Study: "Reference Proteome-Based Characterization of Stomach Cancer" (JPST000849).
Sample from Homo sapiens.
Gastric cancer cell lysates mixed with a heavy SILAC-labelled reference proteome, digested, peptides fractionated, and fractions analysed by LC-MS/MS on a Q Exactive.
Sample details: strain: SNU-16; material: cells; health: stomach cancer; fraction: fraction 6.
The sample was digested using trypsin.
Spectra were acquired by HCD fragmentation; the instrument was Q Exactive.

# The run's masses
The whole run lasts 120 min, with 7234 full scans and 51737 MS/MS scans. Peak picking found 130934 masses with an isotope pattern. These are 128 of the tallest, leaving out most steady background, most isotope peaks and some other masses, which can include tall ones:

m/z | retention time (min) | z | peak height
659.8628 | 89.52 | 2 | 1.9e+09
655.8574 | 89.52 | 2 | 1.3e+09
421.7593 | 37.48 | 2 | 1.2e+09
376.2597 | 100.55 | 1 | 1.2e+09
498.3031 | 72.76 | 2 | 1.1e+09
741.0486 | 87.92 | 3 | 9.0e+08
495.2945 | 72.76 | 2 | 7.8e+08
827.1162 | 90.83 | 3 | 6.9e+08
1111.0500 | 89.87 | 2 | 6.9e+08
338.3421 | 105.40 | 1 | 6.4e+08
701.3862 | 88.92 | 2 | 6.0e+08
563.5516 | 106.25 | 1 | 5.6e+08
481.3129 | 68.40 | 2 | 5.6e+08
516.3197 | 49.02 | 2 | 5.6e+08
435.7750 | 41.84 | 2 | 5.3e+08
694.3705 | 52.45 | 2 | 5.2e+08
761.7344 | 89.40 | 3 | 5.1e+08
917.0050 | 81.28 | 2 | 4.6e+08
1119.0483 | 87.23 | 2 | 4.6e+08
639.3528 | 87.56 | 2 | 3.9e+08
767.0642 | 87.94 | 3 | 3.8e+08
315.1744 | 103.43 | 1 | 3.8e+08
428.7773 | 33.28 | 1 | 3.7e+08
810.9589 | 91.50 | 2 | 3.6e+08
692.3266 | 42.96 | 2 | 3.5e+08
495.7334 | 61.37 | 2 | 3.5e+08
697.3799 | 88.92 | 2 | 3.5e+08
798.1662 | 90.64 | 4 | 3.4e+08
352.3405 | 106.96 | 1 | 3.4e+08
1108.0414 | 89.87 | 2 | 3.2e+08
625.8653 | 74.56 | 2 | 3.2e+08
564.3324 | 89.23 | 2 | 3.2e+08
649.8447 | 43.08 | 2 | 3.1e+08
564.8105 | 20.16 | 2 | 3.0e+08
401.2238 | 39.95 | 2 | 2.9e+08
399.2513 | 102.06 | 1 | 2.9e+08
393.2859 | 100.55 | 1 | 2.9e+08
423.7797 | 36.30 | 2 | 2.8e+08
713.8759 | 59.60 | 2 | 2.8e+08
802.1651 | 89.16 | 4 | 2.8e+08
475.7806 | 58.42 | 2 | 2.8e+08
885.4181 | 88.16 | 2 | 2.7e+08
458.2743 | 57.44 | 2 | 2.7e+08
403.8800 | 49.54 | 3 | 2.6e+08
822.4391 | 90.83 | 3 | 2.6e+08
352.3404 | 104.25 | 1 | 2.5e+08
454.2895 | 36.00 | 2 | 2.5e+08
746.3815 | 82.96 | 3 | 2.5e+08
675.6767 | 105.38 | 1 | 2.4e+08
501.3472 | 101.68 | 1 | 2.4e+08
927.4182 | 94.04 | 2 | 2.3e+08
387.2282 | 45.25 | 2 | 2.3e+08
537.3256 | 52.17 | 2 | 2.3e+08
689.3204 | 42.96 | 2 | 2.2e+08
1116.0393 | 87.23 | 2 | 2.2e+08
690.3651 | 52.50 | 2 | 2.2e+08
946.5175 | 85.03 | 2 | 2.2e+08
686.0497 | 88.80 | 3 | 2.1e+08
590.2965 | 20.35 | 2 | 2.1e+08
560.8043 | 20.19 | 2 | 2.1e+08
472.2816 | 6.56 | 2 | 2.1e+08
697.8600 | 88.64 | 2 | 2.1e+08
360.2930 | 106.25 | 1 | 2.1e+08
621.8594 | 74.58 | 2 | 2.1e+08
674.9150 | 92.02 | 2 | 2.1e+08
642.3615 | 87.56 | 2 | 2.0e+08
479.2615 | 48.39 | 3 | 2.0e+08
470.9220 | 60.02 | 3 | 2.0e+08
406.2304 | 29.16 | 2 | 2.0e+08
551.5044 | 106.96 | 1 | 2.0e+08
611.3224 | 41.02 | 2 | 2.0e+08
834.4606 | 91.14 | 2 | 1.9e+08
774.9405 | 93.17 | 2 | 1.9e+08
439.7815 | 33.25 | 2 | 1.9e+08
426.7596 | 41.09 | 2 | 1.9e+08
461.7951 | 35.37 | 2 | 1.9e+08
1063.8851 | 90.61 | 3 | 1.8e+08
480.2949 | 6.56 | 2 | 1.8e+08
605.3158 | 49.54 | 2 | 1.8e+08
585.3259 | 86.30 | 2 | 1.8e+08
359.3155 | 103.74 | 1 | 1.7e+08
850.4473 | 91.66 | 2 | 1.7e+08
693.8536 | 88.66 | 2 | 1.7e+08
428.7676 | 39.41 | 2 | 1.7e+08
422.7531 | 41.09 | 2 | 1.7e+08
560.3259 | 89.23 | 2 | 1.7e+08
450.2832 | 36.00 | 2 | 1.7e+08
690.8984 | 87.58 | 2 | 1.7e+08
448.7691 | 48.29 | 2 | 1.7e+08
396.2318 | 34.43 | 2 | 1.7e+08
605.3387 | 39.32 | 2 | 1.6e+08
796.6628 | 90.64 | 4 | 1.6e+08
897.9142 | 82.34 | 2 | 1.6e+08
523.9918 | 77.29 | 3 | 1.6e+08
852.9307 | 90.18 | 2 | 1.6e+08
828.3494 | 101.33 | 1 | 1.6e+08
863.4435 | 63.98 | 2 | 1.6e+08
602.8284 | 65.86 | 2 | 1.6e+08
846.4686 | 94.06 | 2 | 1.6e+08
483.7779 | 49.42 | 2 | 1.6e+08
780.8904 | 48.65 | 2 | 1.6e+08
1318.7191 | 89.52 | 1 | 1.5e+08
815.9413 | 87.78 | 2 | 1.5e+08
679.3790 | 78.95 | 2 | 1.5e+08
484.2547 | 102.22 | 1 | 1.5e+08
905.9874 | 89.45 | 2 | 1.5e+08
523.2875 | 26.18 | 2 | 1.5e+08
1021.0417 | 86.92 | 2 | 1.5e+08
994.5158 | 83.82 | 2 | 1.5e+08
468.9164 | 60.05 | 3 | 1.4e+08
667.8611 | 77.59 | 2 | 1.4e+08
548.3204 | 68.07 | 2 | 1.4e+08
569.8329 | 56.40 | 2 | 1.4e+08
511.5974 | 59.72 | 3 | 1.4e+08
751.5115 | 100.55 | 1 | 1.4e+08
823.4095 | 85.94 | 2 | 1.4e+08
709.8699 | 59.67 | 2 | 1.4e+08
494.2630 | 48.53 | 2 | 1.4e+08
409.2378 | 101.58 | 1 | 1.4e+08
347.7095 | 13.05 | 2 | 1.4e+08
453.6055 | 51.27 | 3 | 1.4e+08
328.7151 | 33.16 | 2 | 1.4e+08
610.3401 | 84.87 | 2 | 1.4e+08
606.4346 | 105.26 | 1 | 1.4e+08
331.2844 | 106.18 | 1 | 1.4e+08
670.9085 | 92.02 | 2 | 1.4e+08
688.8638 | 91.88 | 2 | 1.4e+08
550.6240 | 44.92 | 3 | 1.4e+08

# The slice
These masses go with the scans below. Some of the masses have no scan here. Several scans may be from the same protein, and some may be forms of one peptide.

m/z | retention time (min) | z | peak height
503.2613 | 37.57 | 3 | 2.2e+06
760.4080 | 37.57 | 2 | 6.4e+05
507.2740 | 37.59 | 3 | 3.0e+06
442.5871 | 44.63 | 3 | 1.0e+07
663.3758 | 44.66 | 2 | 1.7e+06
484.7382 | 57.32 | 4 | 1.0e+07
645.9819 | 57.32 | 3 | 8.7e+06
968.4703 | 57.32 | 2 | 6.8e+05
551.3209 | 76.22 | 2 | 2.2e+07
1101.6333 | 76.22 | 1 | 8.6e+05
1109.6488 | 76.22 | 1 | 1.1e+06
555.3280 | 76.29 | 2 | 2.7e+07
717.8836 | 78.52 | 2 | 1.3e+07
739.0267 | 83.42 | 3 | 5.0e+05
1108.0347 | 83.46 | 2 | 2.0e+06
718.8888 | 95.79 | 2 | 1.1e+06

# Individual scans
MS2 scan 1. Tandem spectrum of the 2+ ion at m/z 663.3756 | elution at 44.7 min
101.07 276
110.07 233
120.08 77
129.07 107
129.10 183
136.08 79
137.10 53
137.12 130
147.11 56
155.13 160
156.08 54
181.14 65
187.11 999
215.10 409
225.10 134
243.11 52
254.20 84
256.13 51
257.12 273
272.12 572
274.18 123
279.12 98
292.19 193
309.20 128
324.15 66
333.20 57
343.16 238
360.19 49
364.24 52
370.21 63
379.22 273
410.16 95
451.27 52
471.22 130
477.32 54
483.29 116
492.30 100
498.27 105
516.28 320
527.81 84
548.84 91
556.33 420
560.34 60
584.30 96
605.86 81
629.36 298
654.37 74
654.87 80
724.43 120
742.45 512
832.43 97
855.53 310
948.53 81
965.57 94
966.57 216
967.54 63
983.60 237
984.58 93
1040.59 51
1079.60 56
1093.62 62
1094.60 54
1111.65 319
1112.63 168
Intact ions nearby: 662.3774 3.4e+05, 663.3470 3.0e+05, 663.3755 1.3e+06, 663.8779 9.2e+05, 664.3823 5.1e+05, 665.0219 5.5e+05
Interpretation: DVGAQILLHSHK[+8.0142]
Assignment confidence: 0.99
Source protein: Cytosolic non-specific dipeptidase (CNDP2, Q96KP4)
Ion assignments:
ion	m/z
y1+ +K[+8.0142]	155.13
y2+ +H	292.19
y3+ +S	379.22
y4+ +H	516.28
y5+ +L	629.36
y6+ +L	742.45
y7+ +I	855.53
y8+ +Q	983.60
y8++	492.30
y9++ +A	527.81
y10+ +G	1111.65
y10++	556.33
y11++ +V	605.86
b2+ +DV	215.10
b3+ +G	272.12
b4+ +A	343.16
b5+ +Q	471.22
b6+ +I	584.30
y1-H2O+	137.12
y2-H2O+	274.18
y4-H2O+	498.27
y6-H2O+	724.43
y8-NH3+	966.57
y8-H2O++	483.29
a2+	187.11
precursor-H2O++	654.37
int. GA	129.07
int. HS	225.10
int. GAQ	257.12
int. LLH	364.24
int. GAQI	370.21
int. LLHS	451.27
int. ILLH	477.32
Q immonium	101.07
H immonium	110.07
precursor-H2O++ 13C	654.87

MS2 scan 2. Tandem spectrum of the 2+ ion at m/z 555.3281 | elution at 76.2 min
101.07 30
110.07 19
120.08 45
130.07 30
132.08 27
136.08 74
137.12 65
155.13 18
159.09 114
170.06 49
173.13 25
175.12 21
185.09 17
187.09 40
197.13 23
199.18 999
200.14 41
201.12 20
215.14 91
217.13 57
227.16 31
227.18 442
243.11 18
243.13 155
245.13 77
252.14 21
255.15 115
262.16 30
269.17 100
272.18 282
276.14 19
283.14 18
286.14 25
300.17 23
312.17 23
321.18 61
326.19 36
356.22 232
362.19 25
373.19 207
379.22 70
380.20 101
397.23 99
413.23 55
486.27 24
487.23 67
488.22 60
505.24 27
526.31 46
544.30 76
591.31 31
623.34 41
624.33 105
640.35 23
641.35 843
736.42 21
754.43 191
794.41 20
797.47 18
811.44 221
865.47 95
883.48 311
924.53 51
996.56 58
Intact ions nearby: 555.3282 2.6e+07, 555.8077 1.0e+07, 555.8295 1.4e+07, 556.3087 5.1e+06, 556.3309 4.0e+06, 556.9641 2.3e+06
Interpretation: IIELPFQNK[+8.0142]
Assignment confidence: 0.99
Source protein: Serpin B5 (SERPINB5, P36952)
Ion assignments:
ion	m/z
y1+ +K[+8.0142]	155.13
y2+ +N	269.17
y3+ +Q	397.23
y4+ +F	544.30
y5+ +P	641.35
y5++	321.18
y6+ +L	754.43
y7+ +E	883.48
y8+ +I	996.56
b2+ +II	227.18
b3+ +E	356.22
y1-H2O+	137.12
y2-NH3+	252.14
y3-H2O+	379.22
y3-NH3+	380.20
y5-NH3+	624.33
y7-H2O+	865.47
a2+	199.18
int. IE-CO	215.14
int. PF-CO	217.13
int. QN	243.11
int. IE	243.13
int. PF	245.13
int. FQ	276.14
int. PFQ	373.19
int. LPFQ	486.27
int. PFQN	487.23
Q immonium	101.07
F immonium	120.08

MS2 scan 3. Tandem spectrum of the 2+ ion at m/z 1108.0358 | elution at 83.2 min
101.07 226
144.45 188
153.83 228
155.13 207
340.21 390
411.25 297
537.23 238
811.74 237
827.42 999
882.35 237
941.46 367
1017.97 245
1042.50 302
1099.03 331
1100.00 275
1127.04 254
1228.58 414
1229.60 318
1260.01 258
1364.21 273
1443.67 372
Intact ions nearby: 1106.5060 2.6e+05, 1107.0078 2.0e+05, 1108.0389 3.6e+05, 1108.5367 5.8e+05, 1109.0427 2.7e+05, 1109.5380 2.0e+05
Interpretation: QLNSESLSQWTNPSTMANAK[+8.0142]
Assignment confidence: 0.90
Source protein: Serpin B5 (SERPINB5, P36952)
Ion assignments:
ion	m/z
y1+ +K[+8.0142]	155.13
y3+ +NA	340.21
y4+ +A	411.25
y8+	827.42
y9+ +N	941.46
y10+ +T	1042.50
y11+ +W	1228.58
y13+ +SQ	1443.67
a1+	101.07
precursor-H2O++	1099.03

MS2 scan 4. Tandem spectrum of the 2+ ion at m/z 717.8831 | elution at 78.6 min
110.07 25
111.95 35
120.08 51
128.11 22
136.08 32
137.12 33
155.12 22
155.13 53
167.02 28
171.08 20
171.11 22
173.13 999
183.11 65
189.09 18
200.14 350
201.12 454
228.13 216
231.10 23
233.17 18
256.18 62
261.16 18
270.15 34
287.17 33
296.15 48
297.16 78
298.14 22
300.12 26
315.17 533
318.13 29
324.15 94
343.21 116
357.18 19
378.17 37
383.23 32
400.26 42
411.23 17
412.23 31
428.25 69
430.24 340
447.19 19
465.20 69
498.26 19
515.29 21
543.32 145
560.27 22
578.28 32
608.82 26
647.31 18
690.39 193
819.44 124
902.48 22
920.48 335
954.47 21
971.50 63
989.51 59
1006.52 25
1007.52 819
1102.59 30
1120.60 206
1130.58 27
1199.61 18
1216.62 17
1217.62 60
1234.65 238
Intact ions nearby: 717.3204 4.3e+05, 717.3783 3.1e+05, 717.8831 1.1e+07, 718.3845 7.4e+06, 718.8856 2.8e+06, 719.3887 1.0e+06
Interpretation: SLNLSTEFISSTK[+8.0142]
Assignment confidence: 0.99
Source protein: Serpin B5 (SERPINB5, P36952)
Ion assignments:
ion	m/z
y1+ +K[+8.0142]	155.13
y2+ +T	256.18
y3+ +S	343.21
y4+ +S	430.24
y5+ +I	543.32
y6+ +F	690.39
y7+ +E	819.44
y8+ +T	920.48
y9+ +S	1007.52
y10+ +L	1120.60
y11+ +N	1234.65
b2+ +SL	201.12
b3+ +N	315.17
b4+ +L	428.25
b5+ +S	515.29
y1-H2O+	137.12
y4-H2O+	412.23
y8-H2O+	902.48
y9-H2O+	989.51
y10-H2O+	1102.59
y11-NH3+	1217.62
y11-H2O++	608.82
b2-H2O+	183.11
b3-H2O+	297.16
b3-NH3+	298.14
b5-NH3+	498.26
a2+	173.13
a3+	287.17
a4+	400.26
int. ST-H2O	171.08
int. ST	189.09
int. LN-CO	200.14
int. LN	228.13
int. TE	231.10
int. FI-CO	233.17
int. FI	261.16
int. STE-H2O	300.12
int. STE	318.13
int. TEF	378.17
int. STEF	465.20
F immonium	120.08

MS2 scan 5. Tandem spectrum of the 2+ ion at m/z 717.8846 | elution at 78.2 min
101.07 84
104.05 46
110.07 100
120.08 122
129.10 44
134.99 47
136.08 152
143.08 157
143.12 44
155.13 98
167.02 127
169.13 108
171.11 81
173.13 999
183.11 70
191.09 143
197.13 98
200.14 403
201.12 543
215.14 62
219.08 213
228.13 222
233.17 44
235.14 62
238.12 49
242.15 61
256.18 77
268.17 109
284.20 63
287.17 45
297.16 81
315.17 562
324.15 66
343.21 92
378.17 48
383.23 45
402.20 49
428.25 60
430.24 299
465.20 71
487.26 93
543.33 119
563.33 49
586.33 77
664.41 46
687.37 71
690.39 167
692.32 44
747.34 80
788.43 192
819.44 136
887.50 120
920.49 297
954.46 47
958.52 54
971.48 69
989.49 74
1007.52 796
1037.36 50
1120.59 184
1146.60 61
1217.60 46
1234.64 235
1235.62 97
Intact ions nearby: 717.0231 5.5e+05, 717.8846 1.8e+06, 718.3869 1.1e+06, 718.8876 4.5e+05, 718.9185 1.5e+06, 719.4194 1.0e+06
Same precursor as scan 4 and at about the same time. Recurring here: that scan's y4+, y5+, y6+, y7+, y8+, y9+, y10+ and y11+.
Interpretation: SLNLSTEFISSTK[+8.0142]
Assignment confidence: 0.99
Source protein: Serpin B5 (SERPINB5, P36952)
Ion assignments:
ion	m/z
y1+ +K[+8.0142]	155.13
y2+ +T	256.18
y3+ +S	343.21
y4+ +S	430.24
y5+ +I	543.33
y6+ +F	690.39
y7+ +E	819.44
y8+ +T	920.49
y9+ +S	1007.52
y10+ +L	1120.59
y11+ +N	1234.64
b2+ +SL	201.12
b3+ +N	315.17
b4+ +L	428.25
b2-H2O+	183.11
b3-H2O+	297.16
a2+	173.13
a3+	287.17
int. LN-CO	200.14
int. LN	228.13
int. TEF	378.17
int. STEF	465.20
F immonium	120.08

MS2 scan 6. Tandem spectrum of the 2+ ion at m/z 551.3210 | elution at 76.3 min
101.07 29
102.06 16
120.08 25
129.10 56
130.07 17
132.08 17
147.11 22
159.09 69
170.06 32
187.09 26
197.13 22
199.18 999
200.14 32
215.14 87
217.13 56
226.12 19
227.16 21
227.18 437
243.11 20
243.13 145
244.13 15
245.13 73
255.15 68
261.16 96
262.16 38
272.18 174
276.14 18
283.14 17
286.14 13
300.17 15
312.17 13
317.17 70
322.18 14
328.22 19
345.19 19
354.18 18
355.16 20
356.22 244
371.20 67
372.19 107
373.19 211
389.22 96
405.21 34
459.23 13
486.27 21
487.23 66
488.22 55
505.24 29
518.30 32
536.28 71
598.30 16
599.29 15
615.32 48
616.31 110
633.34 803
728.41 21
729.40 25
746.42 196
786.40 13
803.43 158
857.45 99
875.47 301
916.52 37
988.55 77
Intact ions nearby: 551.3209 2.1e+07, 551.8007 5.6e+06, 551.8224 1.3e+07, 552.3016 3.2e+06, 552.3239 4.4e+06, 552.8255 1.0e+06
Compared with scan 2, this peptide measures about 8.01 Da lighter. Shared peaks include that scan's b2+ and b3+. Shifted by that mass: that scan's y1+ to 147.11, y2+ to 261.16, y3+ to 389.22, y4+ to 536.28, y5+ to 633.34.
Interpretation: IIELPFQNK
Assignment confidence: 0.99
Source protein: Serpin B5 (SERPINB5, P36952)
Ion assignments:
ion	m/z
y1+ +K	147.11
y2+ +N	261.16
y3+ +Q	389.22
y4+ +F	536.28
y5+ +P	633.34
y5++	317.17
y6+ +L	746.42
y7+ +E	875.47
y8+ +I	988.55
b2+ +II	227.18
b3+ +E	356.22
y1-H2O+	129.10
y2-NH3+	244.13
y3-H2O+	371.20
y3-NH3+	372.19
y5-NH3+	616.31
y6-NH3+	729.40
y7-H2O+	857.45
a2+	199.18
a3+	328.22
int. IE-CO	215.14
int. PF-CO	217.13
int. QN	243.11
int. IE	243.13
int. PF	245.13
int. FQ	276.14
int. PFQ	373.19
int. LPFQ	486.27
int. PFQN	487.23
Q immonium	101.07
E immonium	102.06
F immonium	120.08

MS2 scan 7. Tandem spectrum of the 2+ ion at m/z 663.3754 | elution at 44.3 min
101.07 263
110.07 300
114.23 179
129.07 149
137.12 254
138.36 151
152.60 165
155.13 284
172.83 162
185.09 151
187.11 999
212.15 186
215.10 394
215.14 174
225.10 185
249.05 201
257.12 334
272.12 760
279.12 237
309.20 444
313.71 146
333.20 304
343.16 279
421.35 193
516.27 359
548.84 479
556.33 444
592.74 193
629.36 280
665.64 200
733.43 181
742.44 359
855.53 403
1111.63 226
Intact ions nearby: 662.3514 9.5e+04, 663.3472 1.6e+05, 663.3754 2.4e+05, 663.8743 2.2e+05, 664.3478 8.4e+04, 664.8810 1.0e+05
The same precursor as scan 1 and at about the same time. The peaks in common include that scan's b4+, y1+, y4+, y5+, y6+, y7+, y10+ and y10++.
Interpretation: DVGAQILLHSHK[+8.0142]
Assignment confidence: 0.99
Source protein: Cytosolic non-specific dipeptidase (CNDP2, Q96KP4)
Ion assignments:
ion	m/z
y1+ +K[+8.0142]	155.13
y4+ +HSH	516.27
y5+ +L	629.36
y6+ +L	742.44
y7+ +I	855.53
y10+ +GAQ	1111.63
y10++	556.33
b2+ +DV	215.10
b3+ +G	272.12
b4+ +A	343.16
y1-H2O+	137.12
a2+	187.11
int. GA	129.07
int. HS	225.10
int. GAQ	257.12
Q immonium	101.07
H immonium	110.07

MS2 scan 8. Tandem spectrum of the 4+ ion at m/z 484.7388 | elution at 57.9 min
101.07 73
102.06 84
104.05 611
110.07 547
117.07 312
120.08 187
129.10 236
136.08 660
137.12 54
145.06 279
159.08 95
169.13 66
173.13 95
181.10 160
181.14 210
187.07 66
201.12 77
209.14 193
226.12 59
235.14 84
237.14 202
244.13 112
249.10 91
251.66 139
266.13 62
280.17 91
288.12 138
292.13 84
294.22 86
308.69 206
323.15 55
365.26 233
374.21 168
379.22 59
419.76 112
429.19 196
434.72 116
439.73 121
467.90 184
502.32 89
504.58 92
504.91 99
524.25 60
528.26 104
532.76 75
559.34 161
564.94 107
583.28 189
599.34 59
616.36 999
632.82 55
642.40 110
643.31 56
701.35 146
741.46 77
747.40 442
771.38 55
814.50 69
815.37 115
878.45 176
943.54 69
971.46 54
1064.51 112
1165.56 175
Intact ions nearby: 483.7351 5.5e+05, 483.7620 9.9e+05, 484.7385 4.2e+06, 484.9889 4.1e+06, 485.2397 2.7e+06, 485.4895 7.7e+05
Interpretation: SGVYQHVTGEMMGGHAIR[+6.0201]
Assignment confidence: 0.99
Source protein: Cathepsin B (CTSB, P07858)
Ion assignments:
ion	m/z
y1+ +R[+6.0201]	181.14
y2+ +I	294.22
y3+ +A	365.26
y4+ +H	502.32
y4++	251.66
y5+ +G	559.34
y5++	280.17
y6+ +G	616.36
y6++	308.69
y7+ +M	747.40
y7++	374.21
y8+ +M	878.45
y8++	439.73
y10+ +GE	1064.51
y10++	532.76
y11+ +T	1165.56
y11++	583.28
y12++ +V	632.82
y13++ +H	701.35
y13+++	467.90
y15+++ +YQ	564.94
b2+ +SG	145.06
b3+ +V	244.13
b7+	771.38
y6-NH3+	599.34
y10-NH3++	524.25
b3-H2O+	226.12
a2+	117.07
int. TG	159.08
int. VT-CO	173.13
int. GE	187.07
int. VT	201.12
int. HV-CO	209.14
int. HV	237.14
int. QH	266.13
int. TGE	288.12
int. YQ	292.13
int. GGHA	323.15
int. YQH	429.19
int. VYQH	528.26
Q immonium	101.07
E immonium	102.06
M immonium	104.05
H immonium	110.07
Y immonium	136.08

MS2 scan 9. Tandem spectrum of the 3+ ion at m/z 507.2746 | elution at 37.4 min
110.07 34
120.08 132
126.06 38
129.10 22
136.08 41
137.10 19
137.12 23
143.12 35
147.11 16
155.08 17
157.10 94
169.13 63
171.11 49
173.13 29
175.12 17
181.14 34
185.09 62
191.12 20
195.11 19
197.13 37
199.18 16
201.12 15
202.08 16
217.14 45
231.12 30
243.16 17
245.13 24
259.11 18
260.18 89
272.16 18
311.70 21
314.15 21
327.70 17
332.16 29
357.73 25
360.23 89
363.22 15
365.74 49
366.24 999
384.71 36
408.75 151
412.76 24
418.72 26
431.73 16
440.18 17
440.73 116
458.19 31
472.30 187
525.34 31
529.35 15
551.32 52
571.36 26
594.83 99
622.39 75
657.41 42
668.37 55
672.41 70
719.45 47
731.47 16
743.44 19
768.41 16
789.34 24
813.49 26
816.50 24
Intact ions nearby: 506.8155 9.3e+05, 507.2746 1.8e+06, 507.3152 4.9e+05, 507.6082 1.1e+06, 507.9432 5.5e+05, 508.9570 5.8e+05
Interpretation: SPFSGPTDPR[+6.0201]PPPR[+6.0201]
Assignment confidence: 0.80
Alternatives: none of these, 0.20
Source protein: Transcription factor p65 (RELA, Q04206), if the peptide is right
Ion assignments:
ion	m/z
y1+ +R[+6.0201]	181.14
y4+ +PPP	472.30
y6+ +PR[+6.0201]	731.47
y6++	366.24
y10++	551.32
y11++ +S	594.83
y12++ +F	668.37
b2+ +SP	185.09
b3+ +F	332.16
b8+	789.34
y2-H2O+	260.18
y6-NH3++	357.73
b3-H2O+	314.15
a2+	157.10
int. GP	155.08
int. PP	195.11
int. PF	245.13
F immonium	120.08

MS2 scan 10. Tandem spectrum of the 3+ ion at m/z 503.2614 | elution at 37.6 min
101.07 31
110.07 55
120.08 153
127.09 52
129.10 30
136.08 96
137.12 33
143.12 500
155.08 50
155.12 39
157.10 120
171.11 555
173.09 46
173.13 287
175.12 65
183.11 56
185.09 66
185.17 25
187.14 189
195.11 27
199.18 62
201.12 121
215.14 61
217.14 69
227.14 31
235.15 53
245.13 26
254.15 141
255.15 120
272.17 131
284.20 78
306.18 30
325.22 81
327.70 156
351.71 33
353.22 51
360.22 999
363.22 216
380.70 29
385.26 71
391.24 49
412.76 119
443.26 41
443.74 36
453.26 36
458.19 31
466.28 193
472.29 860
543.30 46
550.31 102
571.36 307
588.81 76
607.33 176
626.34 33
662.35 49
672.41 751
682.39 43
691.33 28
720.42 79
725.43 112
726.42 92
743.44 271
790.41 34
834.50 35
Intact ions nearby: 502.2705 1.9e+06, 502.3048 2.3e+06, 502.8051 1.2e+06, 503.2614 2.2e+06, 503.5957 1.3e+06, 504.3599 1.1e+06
Interpretation: SPFSGPTDPRPPPR
Assignment confidence: 0.90
Source protein: Transcription factor p65 (RELA, Q04206)
Ion assignments:
ion	m/z
y1+ +R	175.12
y4+ +PPP	466.28
y6++ +PR	360.22
y11++	588.81
y12++ +F	662.35
b2+ +SP	185.09
y2-NH3+	255.15
y6-NH3++	351.71
a2+	157.10
F immonium	120.08

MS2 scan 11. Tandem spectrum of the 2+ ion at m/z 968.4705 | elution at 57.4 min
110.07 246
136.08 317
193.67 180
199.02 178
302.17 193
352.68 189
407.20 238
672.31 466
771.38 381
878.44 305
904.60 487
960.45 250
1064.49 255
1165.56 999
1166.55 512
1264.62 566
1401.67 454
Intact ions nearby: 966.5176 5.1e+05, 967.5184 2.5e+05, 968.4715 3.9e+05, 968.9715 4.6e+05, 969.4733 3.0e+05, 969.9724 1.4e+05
Same neutral mass as scan 8, at another charge. Recurring here: scan 8's b7+, y8+, y10+ and y11+.
Interpretation: SGVYQHVTGEMMGGHAIR[+6.0201]
Assignment confidence: 0.90
Source protein: Cathepsin B (CTSB, P07858)
Ion assignments:
ion	m/z
y8+	878.44
y10+ +GE	1064.49
y11+ +T	1165.56
y12+ +V	1264.62
y13+ +H	1401.67
b4+	407.20
b6+ +QH	672.31
b7+ +V	771.38
H immonium	110.07
Y immonium	136.08

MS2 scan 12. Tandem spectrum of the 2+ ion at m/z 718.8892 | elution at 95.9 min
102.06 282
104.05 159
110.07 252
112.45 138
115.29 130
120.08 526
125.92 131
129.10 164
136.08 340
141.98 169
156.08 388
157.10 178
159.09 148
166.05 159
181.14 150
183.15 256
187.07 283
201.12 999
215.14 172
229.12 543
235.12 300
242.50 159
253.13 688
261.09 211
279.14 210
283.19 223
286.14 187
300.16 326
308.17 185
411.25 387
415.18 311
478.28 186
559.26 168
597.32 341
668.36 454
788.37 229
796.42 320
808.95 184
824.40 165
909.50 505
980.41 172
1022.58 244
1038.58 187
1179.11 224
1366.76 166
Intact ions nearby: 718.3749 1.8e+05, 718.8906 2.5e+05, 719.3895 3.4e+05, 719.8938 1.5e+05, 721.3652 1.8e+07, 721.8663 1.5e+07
Interpretation: DLGELLQAWGAGAK[+8.0142]
Assignment confidence: 0.99
Source protein: Coiled-coil domain-containing protein 22 (CCDC22, O60826)
Ion assignments:
ion	m/z
y3+ +GAK[+8.0142]	283.19
y5+ +GA	411.25
y6+ +W	597.32
y7+ +A	668.36
y8+ +Q	796.42
y9+ +L	909.50
y10+ +L	1022.58
b2+ +DL	229.12
b3+ +G	286.14
b4+ +E	415.18
a2+	201.12
int. LGE	300.16
E immonium	102.06
W immonium	159.09

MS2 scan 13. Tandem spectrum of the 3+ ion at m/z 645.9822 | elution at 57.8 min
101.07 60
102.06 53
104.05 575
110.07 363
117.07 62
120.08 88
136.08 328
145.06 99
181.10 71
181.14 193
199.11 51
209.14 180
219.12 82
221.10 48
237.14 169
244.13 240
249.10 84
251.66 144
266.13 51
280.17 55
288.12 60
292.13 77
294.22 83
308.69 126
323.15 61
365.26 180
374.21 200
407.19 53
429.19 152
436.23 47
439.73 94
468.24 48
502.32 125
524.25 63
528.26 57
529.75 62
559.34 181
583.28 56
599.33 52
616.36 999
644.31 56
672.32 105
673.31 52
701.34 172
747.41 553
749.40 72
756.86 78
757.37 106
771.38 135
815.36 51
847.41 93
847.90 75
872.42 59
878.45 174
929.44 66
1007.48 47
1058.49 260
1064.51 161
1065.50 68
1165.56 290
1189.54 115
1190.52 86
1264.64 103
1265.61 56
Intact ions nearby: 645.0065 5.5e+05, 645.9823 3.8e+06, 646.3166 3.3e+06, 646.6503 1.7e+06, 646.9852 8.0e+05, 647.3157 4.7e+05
The same neutral mass as scan 8, in a different charge state and at about the same time. The peaks in common include that scan's y7+, y7++, y8+, y8++, y10+, y11+, y11++ and y13++.
Interpretation: SGVYQHVTGEMMGGHAIR[+6.0201]
Assignment confidence: 0.99
Source protein: Cathepsin B (CTSB, P07858)
Ion assignments:
ion	m/z
y1+ +R[+6.0201]	181.14
y2+ +I	294.22
y3+ +A	365.26
y4+ +H	502.32
y4++	251.66
y5+ +G	559.34
y5++	280.17
y6+ +G	616.36
y6++	308.69
y7+ +M	747.41
y7++	374.21
y8+ +M	878.45
y8++	439.73
y9+ +E	1007.48
y10+ +G	1064.51
y11+ +T	1165.56
y11++	583.28
y13++ +HV	701.34
b2+ +SG	145.06
b3+ +V	244.13
b4+ +Y	407.19
b6+ +QH	672.32
b7+ +V	771.38
b10+ +TGE	1058.49
b10++	529.75
b11+ +M	1189.54
y6-NH3+	599.33
y10-NH3++	524.25
y14-NH3++	756.86
a2+	117.07
a6+	644.31
int. HV-CO	209.14
int. HV	237.14
int. QH	266.13
int. TGE	288.12
int. YQ	292.13
int. GGHA	323.15
int. YQH	429.19
int. VYQH	528.26
Q immonium	101.07
E immonium	102.06
M immonium	104.05
H immonium	110.07
Y immonium	136.08
y14-NH3++ 13C	757.37

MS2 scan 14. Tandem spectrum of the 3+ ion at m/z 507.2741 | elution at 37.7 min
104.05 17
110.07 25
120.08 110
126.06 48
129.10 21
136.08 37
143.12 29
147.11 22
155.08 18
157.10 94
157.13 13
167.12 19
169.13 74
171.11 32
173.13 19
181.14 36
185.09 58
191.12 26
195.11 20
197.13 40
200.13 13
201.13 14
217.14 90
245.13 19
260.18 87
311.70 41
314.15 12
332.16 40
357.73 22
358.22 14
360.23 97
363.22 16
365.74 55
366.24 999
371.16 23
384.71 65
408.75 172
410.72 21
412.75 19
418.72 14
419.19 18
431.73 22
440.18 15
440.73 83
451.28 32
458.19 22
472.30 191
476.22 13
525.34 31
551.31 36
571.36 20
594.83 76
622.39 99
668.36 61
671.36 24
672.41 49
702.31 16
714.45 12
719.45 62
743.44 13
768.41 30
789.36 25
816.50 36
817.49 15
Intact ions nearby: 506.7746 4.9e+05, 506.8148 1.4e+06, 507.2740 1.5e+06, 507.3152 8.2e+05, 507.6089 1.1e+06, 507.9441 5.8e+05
Compared with scan 10, the neutral mass is about 12.04 Da heavier. Recurring here: that scan's b2+. Moved by the same mass, divided by the ion's charge: scan 10's y6++ to 366.24, y11++ to 594.83, y12++ to 668.36.
Interpretation: SPFSGPTDPR[+6.0201]PPPR[+6.0201]
Assignment confidence: 0.99
Source protein: Transcription factor p65 (RELA, Q04206)
Ion assignments:
ion	m/z
y1+ +R[+6.0201]	181.14
y4+ +PPP	472.30
y6++ +PR[+6.0201]	366.24
y10++	551.31
y11++ +S	594.83
y12++ +F	668.36
b2+ +SP	185.09
b3+ +F	332.16
b4+ +S	419.19
b5+ +G	476.22
b8+ +PTD	789.36
y2-H2O+	260.18
y3-NH3+	358.22
y6-NH3+	714.45
y6-NH3++	357.73
b3-H2O+	314.15
a2+	157.10
int. GP	155.08
int. PP-CO	167.12
int. PP	195.11
int. PF	245.13
int. GPTD	371.16
F immonium	120.08

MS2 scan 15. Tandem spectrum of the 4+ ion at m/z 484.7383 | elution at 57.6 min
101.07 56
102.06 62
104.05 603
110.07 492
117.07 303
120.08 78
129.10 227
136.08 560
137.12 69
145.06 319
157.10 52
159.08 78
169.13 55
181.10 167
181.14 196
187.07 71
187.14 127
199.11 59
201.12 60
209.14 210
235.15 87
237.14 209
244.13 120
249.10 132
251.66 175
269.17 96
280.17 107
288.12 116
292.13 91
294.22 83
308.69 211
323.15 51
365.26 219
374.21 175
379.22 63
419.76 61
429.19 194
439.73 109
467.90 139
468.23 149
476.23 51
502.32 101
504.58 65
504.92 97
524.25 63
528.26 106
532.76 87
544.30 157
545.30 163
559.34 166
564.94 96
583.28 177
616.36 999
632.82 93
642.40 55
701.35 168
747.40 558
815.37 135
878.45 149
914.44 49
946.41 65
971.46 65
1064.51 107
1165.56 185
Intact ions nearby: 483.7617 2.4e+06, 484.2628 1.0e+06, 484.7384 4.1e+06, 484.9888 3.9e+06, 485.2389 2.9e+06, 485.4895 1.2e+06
The same neutral mass as scan 13, in a different charge state and at about the same time. The peaks in common include scan 13's y7+, y7++, y8+, y8++, y10+, y11+, y11++ and y13++.
Interpretation: SGVYQHVTGEMMGGHAIR[+6.0201]
Assignment confidence: 0.99
Source protein: Cathepsin B (CTSB, P07858)
Ion assignments:
ion	m/z
y1+ +R[+6.0201]	181.14
y2+ +I	294.22
y3+ +A	365.26
y4+ +H	502.32
y4++	251.66
y5+ +G	559.34
y5++	280.17
y6+ +G	616.36
y6++	308.69
y7+ +M	747.40
y7++	374.21
y8+ +M	878.45
y8++	439.73
y10+ +GE	1064.51
y10++	532.76
y11+ +T	1165.56
y11++	583.28
y12++ +V	632.82
y13++ +H	701.35
y13+++	467.90
y15+++ +YQ	564.94
b2+ +SG	145.06
b3+ +V	244.13
y10-NH3++	524.25
a2+	117.07
int. GV-CO	129.10
int. GV	157.10
int. TG	159.08
int. GE	187.07
int. VT	201.12
int. HV-CO	209.14
int. HV	237.14
int. TGE	288.12
int. YQ	292.13
int. GGHA	323.15
int. YQH	429.19
int. VYQH	528.26
Q immonium	101.07
E immonium	102.06
M immonium	104.05
H immonium	110.07
Y immonium	136.08
y13+++ 13C	468.23

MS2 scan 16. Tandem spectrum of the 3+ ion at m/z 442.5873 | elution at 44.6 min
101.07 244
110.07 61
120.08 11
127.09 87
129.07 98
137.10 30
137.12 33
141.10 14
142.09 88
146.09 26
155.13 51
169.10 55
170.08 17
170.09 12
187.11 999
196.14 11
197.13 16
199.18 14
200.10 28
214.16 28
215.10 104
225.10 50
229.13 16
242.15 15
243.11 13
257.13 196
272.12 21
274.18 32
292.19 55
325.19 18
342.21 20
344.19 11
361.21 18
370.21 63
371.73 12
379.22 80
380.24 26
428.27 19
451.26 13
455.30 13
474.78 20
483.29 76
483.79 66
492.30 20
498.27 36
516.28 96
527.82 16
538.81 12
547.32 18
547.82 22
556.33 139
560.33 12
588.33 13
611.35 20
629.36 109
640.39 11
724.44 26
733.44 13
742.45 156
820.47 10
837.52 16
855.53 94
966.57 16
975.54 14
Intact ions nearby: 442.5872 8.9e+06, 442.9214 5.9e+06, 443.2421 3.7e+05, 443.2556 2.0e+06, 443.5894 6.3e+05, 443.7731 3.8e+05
The same neutral mass as scan 1, in a different charge state and at about the same time. Recurring here: that scan's y3+, y4+, y5+, y6+, y7+, y8++, y9++ and y10++.
Interpretation: DVGAQILLHSHK[+8.0142]
Assignment confidence: 0.99
Source protein: Cytosolic non-specific dipeptidase (CNDP2, Q96KP4)
Ion assignments:
ion	m/z
y1+ +K[+8.0142]	155.13
y2+ +H	292.19
y3+ +S	379.22
y4+ +H	516.28
y5+ +L	629.36
y6+ +L	742.45
y6++	371.73
y7+ +I	855.53
y7++	428.27
y8++ +Q	492.30
y9++ +A	527.82
y10++ +G	556.33
b2+ +DV	215.10
b3+ +G	272.12
y1-H2O+	137.12
y2-H2O+	274.18
y3-H2O+	361.21
y4-H2O+	498.27
y5-H2O+	611.35
y6-H2O+	724.44
y7-H2O+	837.52
y8-NH3+	966.57
y8-H2O++	483.29
y8-NH3++	483.79
y10-H2O++	547.32
a2+	187.11
int. GA	129.07
int. AQ	200.10
int. QI-CO	214.16
int. HS	225.10
int. QI	242.15
int. GAQ	257.13
int. GAQI	370.21
int. LLHS	451.26
Q immonium	101.07
H immonium	110.07
y10-H2O++ 13C	547.82

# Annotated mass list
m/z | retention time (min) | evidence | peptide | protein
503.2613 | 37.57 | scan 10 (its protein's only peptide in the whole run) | SPFSGPTDPRPPPR | RELA (rests on one peptide)
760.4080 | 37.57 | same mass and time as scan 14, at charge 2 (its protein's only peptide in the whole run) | SPFSGPTDPR[+6.0201]PPPR[+6.0201] | RELA (rests on one peptide)
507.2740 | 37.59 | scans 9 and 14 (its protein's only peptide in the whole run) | SPFSGPTDPR[+6.0201]PPPR[+6.0201] | RELA (rests on one peptide)
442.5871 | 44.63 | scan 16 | DVGAQILLHSHK[+8.0142] | CNDP2
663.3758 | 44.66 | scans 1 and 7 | DVGAQILLHSHK[+8.0142] | CNDP2
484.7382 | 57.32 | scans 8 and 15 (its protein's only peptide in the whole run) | SGVYQHVTGEMMGGHAIR[+6.0201] | CTSB (rests on one peptide)
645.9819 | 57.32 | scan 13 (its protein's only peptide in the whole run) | SGVYQHVTGEMMGGHAIR[+6.0201] | CTSB (rests on one peptide)
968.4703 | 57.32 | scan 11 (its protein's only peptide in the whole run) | SGVYQHVTGEMMGGHAIR[+6.0201] | CTSB (rests on one peptide)
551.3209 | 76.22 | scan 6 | IIELPFQNK | SERPINB5
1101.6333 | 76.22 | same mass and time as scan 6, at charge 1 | IIELPFQNK | SERPINB5
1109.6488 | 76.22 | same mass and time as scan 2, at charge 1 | IIELPFQNK[+8.0142] | SERPINB5
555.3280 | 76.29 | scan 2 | IIELPFQNK[+8.0142] | SERPINB5
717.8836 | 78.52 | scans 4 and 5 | SLNLSTEFISSTK[+8.0142] | SERPINB5
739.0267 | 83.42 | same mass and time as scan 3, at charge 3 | QLNSESLSQWTNPSTMANAK[+8.0142] | SERPINB5
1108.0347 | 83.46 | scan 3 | QLNSESLSQWTNPSTMANAK[+8.0142] | SERPINB5
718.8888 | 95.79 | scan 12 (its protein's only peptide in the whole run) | DLGELLQAWGAGAK[+8.0142] | CCDC22 (rests on one peptide)

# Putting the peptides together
- Scans 2, 3, 4, 5 and 6: 3 peptides of Serpin B5 (SERPINB5, P36952). These scans cover residues 97-109, 216-224 and 249-268 of its 375 residues.